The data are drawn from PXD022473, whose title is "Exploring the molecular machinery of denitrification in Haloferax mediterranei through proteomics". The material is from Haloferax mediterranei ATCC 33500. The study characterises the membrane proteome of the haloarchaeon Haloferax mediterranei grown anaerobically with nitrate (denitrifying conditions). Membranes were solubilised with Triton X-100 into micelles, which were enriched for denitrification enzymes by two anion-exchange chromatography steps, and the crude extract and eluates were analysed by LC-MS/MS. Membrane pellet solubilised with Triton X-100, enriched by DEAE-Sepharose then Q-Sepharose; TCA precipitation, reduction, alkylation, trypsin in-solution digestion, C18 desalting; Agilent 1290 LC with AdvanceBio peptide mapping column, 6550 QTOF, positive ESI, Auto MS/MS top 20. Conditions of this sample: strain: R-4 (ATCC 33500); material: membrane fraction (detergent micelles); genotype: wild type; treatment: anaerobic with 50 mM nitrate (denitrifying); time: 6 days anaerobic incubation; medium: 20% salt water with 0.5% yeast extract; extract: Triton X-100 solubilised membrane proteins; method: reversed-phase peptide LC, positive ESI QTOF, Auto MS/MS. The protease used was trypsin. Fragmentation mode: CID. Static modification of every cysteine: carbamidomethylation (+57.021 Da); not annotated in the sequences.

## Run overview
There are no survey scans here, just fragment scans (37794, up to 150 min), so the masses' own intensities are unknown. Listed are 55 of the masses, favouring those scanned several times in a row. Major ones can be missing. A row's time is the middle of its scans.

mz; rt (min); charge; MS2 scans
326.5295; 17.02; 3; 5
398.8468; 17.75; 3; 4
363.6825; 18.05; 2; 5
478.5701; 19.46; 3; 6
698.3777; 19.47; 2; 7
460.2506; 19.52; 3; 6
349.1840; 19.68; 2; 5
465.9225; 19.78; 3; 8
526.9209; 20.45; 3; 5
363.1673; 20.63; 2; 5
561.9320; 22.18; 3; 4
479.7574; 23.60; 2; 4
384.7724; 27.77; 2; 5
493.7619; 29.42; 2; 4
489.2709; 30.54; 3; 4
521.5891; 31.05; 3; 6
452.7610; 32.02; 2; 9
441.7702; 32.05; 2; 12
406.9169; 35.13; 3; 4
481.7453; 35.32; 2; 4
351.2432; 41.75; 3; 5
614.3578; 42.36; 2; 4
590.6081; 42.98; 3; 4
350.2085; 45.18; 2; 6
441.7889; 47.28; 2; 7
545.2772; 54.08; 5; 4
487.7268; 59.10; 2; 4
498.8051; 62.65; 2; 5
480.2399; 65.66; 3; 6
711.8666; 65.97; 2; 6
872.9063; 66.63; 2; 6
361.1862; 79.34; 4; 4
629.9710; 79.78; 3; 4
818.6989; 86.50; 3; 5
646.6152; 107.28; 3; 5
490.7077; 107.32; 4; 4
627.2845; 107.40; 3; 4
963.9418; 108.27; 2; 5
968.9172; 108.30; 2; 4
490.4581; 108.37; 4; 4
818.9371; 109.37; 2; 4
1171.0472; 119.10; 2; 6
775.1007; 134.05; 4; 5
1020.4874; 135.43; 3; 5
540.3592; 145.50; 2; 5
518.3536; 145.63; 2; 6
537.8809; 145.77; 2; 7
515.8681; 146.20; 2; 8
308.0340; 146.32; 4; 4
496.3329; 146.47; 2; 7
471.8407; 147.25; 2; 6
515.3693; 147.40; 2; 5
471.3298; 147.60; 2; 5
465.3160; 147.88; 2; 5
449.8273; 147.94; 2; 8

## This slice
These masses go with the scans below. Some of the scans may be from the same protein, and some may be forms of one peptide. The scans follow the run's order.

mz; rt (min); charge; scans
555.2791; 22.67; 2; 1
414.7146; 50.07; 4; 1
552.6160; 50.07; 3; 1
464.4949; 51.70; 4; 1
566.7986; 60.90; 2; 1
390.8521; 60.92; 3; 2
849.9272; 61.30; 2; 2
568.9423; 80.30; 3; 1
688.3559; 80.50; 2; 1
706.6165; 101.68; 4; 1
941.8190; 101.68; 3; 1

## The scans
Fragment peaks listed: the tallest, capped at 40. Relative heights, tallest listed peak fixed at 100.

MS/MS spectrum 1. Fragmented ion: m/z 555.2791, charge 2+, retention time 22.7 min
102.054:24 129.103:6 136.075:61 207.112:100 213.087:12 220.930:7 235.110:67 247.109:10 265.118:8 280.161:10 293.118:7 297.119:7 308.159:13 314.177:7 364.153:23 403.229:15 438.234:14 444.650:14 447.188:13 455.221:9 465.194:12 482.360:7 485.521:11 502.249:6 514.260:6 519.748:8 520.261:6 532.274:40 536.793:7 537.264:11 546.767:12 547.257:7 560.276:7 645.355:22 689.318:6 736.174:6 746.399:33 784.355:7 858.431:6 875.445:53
Ranking:
  AYETIEGQAK (firm, 99%)
Protein: HEAT repeat domain-containing protein (HFX_1018, I3R3C6)
Fragment assignments:
- imm. E, 102.05
- y1-18, 129.10
- imm. Y, 136.08
- a2, 207.11
- b2, 235.11
- y6-18^2+, 314.18
- b3, 364.15
- y4, 403.23
- y8^2+, 438.23
- b4-18, 447.19
- b4, 465.19
- y5-18, 514.26
- y5, 532.27
- p-17^2+, 546.77
- b5-18, 560.28
- y6, 645.36
- b6-18, 689.32
- y7, 746.40
- y8-17, 858.43
- y8, 875.45

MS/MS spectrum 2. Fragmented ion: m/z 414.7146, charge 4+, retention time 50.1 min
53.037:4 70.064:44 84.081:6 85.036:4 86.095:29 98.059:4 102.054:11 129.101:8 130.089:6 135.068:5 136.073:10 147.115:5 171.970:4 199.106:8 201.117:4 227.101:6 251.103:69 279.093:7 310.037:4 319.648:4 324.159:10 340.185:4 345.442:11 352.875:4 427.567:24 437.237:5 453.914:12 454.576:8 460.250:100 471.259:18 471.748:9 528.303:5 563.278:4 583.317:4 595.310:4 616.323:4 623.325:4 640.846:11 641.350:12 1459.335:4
Ranking:
  DYPPELSALKEHEK (good, 90%)
Protein: HEAT repeat domain-containing protein (HFX_1018, I3R3C6)
Fragment assignments:
- imm. P, 70.06
- imm. K-17, 84.08
- imm. L/I, 86.10
- imm. E, 102.05
- y1-18, 129.10
- y1-17, 130.09
- imm. Y, 136.07
- y1, 147.12
- internal PE-28, 199.11
- internal PE, 227.10
- a2, 251.10
- b2, 279.09
- internal PPE, 324.16
- internal PEL, 340.19
- y11^3+, 427.57
- y8^2+, 471.26
- y10-18^2+, 583.32
- internal PPELSA, 595.31
- y11^2+, 640.85
- y11^2+ 13C, 641.35

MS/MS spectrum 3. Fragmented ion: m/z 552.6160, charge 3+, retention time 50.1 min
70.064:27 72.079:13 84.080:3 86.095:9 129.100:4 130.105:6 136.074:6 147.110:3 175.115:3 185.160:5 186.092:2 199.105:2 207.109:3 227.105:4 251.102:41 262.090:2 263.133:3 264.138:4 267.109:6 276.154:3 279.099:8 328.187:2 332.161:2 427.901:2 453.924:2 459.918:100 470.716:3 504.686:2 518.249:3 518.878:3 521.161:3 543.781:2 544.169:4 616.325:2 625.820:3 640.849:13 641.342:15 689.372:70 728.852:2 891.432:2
Same neutral mass as scan 2, at another charge and at about the same time. The peaks in common include that scan's b2, y1 and y11^2+.
Ranking:
  DYPPELSALKEHEK (good, 90%)
Protein: HEAT repeat domain-containing protein (HFX_1018, I3R3C6)
Fragment assignments:
- imm. P, 70.06
- imm. K-17, 84.08
- imm. L/I, 86.10
- imm. Y, 136.07
- y1, 147.11
- y3^2+, 207.11
- a2, 251.10
- internal EH, 267.11
- y2, 276.15
- b2, 279.10
- y12^3+, 459.92
- y11^2+, 640.85
- y12^2+, 689.37

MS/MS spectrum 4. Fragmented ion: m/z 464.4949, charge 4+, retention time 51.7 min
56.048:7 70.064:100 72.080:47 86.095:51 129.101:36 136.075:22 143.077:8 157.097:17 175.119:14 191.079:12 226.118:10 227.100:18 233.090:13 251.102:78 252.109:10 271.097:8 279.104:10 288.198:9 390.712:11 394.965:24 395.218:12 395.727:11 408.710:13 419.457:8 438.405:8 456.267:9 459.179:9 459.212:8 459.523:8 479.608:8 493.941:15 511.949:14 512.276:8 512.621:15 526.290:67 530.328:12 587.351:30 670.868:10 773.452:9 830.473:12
Ranking: no confident match

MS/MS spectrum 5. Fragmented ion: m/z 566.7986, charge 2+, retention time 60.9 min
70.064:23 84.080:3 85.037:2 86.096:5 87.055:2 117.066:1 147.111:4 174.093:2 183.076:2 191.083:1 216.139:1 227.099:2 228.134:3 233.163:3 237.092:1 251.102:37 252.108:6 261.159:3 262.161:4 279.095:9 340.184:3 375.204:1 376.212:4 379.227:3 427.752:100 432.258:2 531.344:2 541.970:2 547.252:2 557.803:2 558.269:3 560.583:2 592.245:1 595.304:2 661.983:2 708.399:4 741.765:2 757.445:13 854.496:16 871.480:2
Against scan 3, the neutral mass is about 523.24 Da lighter. Shared peaks include scan 3's b2 and y1. Shifted by that mass, divided by the ion's charge: scan 3's y11^2+ to 379.23 (y7^2+ here), y12^2+ to 427.75 (y8^2+ here).
Ranking:
  DYPPELSALK (good, 90%)
Protein: HEAT repeat domain-containing protein (HFX_1018, I3R3C6)
Fragment assignments:
- imm. P, 70.06
- imm. K-17, 84.08
- imm. L/I, 86.10
- y1, 147.11
- a2, 251.10
- b2, 279.10
- internal PEL, 340.18
- y7^2+, 379.23
- y8^2+, 427.75
- y5, 531.34
- p-18^2+, 557.80
- internal PPELSA, 595.30
- y7, 757.45
- y8, 854.50

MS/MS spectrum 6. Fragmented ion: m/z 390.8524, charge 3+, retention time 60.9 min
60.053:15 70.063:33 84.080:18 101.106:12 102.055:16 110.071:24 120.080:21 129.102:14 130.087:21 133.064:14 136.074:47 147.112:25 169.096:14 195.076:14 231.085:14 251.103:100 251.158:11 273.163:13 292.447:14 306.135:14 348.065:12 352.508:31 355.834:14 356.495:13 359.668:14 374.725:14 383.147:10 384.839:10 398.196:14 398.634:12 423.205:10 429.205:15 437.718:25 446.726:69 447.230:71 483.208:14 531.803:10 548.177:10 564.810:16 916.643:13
Ranking:
  DYPPELSALK + a calcium ion in place of two protons (+37.947 Da) (site open) (tentative, 40%)
Protein: HEAT repeat domain-containing protein (HFX_1018, I3R3C6), if the peptide is right
Fragment assignments:
- imm. P, 70.06
- imm. K-17, 84.08
- imm. K, 101.11
- y1-18, 129.10
- y1-17, 130.09
- imm. Y, 136.07
- y1, 147.11
- a2, 251.10
- y9^3+, 352.51
- y7^2+, 398.20
- y8-18^2+, 437.72
- y8^2+, 446.73
- y8^2+ 13C, 447.23

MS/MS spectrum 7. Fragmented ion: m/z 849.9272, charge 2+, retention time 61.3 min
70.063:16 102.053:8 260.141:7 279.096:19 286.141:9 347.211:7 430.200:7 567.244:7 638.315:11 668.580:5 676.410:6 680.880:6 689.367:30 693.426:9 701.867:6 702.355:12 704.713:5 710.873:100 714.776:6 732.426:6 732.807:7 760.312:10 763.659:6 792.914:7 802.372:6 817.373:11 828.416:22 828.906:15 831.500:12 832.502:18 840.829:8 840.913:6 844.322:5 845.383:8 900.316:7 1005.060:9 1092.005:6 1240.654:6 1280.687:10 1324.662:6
Ranking: no peptide assigned

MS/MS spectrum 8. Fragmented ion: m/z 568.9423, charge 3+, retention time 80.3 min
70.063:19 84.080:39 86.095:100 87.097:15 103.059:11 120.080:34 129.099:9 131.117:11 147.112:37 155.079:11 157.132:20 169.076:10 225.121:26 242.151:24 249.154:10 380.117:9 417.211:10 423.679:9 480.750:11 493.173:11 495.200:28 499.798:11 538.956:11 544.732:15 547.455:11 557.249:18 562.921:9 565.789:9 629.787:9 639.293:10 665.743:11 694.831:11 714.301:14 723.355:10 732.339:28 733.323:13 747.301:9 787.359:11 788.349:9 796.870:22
Ranking: no peptide assigned

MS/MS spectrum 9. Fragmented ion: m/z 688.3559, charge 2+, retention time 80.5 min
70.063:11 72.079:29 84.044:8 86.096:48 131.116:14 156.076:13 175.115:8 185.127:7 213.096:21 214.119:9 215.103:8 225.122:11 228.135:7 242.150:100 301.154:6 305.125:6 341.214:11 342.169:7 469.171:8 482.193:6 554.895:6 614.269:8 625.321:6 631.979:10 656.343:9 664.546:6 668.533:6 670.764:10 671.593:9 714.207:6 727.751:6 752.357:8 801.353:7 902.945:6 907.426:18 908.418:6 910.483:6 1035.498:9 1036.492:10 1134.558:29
Ranking:
  LQVQGFYDVLGH (good, 85%)
Protein: HEAT repeat domain-containing protein (HFX_1018, I3R3C6)
Fragment assignments:
- imm. V, 72.08
- imm. Q-17, 84.04
- imm. L/I, 86.10
- y1, 156.08
- y2, 213.10
- internal DV, 215.10
- b2-17, 225.12
- internal QV, 228.14
- b2, 242.15
- b3, 341.21
- b6-17, 656.34
- y8, 907.43
- y9, 1035.50
- y9 13C, 1036.49
- y10, 1134.56

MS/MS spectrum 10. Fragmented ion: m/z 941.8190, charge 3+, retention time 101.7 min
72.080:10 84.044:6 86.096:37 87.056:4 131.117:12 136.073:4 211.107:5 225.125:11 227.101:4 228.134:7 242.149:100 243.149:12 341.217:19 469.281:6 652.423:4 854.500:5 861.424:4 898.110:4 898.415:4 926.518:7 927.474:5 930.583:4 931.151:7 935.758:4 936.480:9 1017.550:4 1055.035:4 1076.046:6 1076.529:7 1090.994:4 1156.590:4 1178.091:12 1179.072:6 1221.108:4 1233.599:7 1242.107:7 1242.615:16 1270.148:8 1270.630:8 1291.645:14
Ranking:
  LQVQGFYDVLGHYK[Carbamyl]DYPPELSALK (speculative, 30%)
Protein: HEAT repeat domain-containing protein (HFX_1018, I3R3C6), if the peptide is right
Fragment assignments:
- imm. V, 72.08
- imm. E-18, 84.04
- imm. L/I, 86.10
- b2-17, 225.13
- internal PE, 227.10
- internal QV, 228.13
- b2, 242.15
- b3, 341.22
- b4, 469.28
- y8, 854.50
- y9, 1017.55
- y18^2+, 1076.05
- y20^2+, 1178.09
- y21-17^2+, 1233.60
- y21^2+, 1242.11
- y21^2+ 13C, 1242.62
- y22^2+, 1291.65

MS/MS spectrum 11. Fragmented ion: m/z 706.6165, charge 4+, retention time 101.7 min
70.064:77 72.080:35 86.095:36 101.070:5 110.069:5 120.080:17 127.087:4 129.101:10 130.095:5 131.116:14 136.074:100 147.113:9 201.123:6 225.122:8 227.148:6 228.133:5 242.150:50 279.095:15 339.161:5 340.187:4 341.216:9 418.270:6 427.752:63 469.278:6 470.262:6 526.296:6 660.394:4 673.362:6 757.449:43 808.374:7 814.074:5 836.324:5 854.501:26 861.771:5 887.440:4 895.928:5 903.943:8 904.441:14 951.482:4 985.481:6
Ranking:
  LQVQGFYDVLGHYK[Carbamyl]DYPPELSALK (speculative, 25%)
Protein: HEAT repeat domain-containing protein (HFX_1018, I3R3C6), if the peptide is right
Fragment assignments:
- imm. P, 70.06
- imm. V, 72.08
- imm. L/I, 86.10
- imm. Q, 101.07
- imm. H, 110.07
- imm. F, 120.08
- y1-18, 129.10
- imm. Y, 136.07
- y1, 147.11
- y4-17^2+, 201.12
- b2-17, 225.12
- internal QV, 228.13
- b2, 242.15
- internal YD, 279.10
- internal PEL, 340.19
- b3, 341.22
- y4, 418.27
- y8^2+, 427.75
- b4, 469.28
- b5, 526.30
- y6, 660.39
- b6, 673.36
- y7, 757.45
- y8, 854.50
- b15^2+, 903.94
- b15^2+ 13C, 904.44
- b16^2+, 985.48

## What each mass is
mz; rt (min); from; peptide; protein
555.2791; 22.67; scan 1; AYETIEGQAK; HEAT repeat domain-containing protein (I3R3C6)
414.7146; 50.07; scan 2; DYPPELSALKEHEK; HEAT repeat domain-containing protein (I3R3C6)
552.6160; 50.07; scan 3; DYPPELSALKEHEK; HEAT repeat domain-containing protein (I3R3C6)
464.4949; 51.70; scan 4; not assigned; -
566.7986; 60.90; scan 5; DYPPELSALK; HEAT repeat domain-containing protein (I3R3C6)
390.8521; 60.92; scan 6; DYPPELSALK and a calcium ion in place of two protons (+37.947 Da), position not fixed by the fragments (only a guess); HEAT repeat domain-containing protein (I3R3C6), if the peptide is right
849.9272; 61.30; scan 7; not assigned; -
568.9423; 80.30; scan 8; not assigned; -
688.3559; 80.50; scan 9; LQVQGFYDVLGH; HEAT repeat domain-containing protein (I3R3C6)
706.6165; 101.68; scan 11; LQVQGFYDVLGHYK[Carbamyl]DYPPELSALK (only a guess); HEAT repeat domain-containing protein (I3R3C6), if the peptide is right
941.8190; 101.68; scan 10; LQVQGFYDVLGHYK[Carbamyl]DYPPELSALK (only a guess); HEAT repeat domain-containing protein (I3R3C6), if the peptide is right

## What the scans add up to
- Scans 1, 2, 3, 5 and 9: 4 peptides of HEAT repeat domain-containing protein (HFX_1018, I3R3C6). These scans cover residues 199-210, 213-226 and 261-270 of its 420 residues. Scans 6, 10 and 11 may belong here too.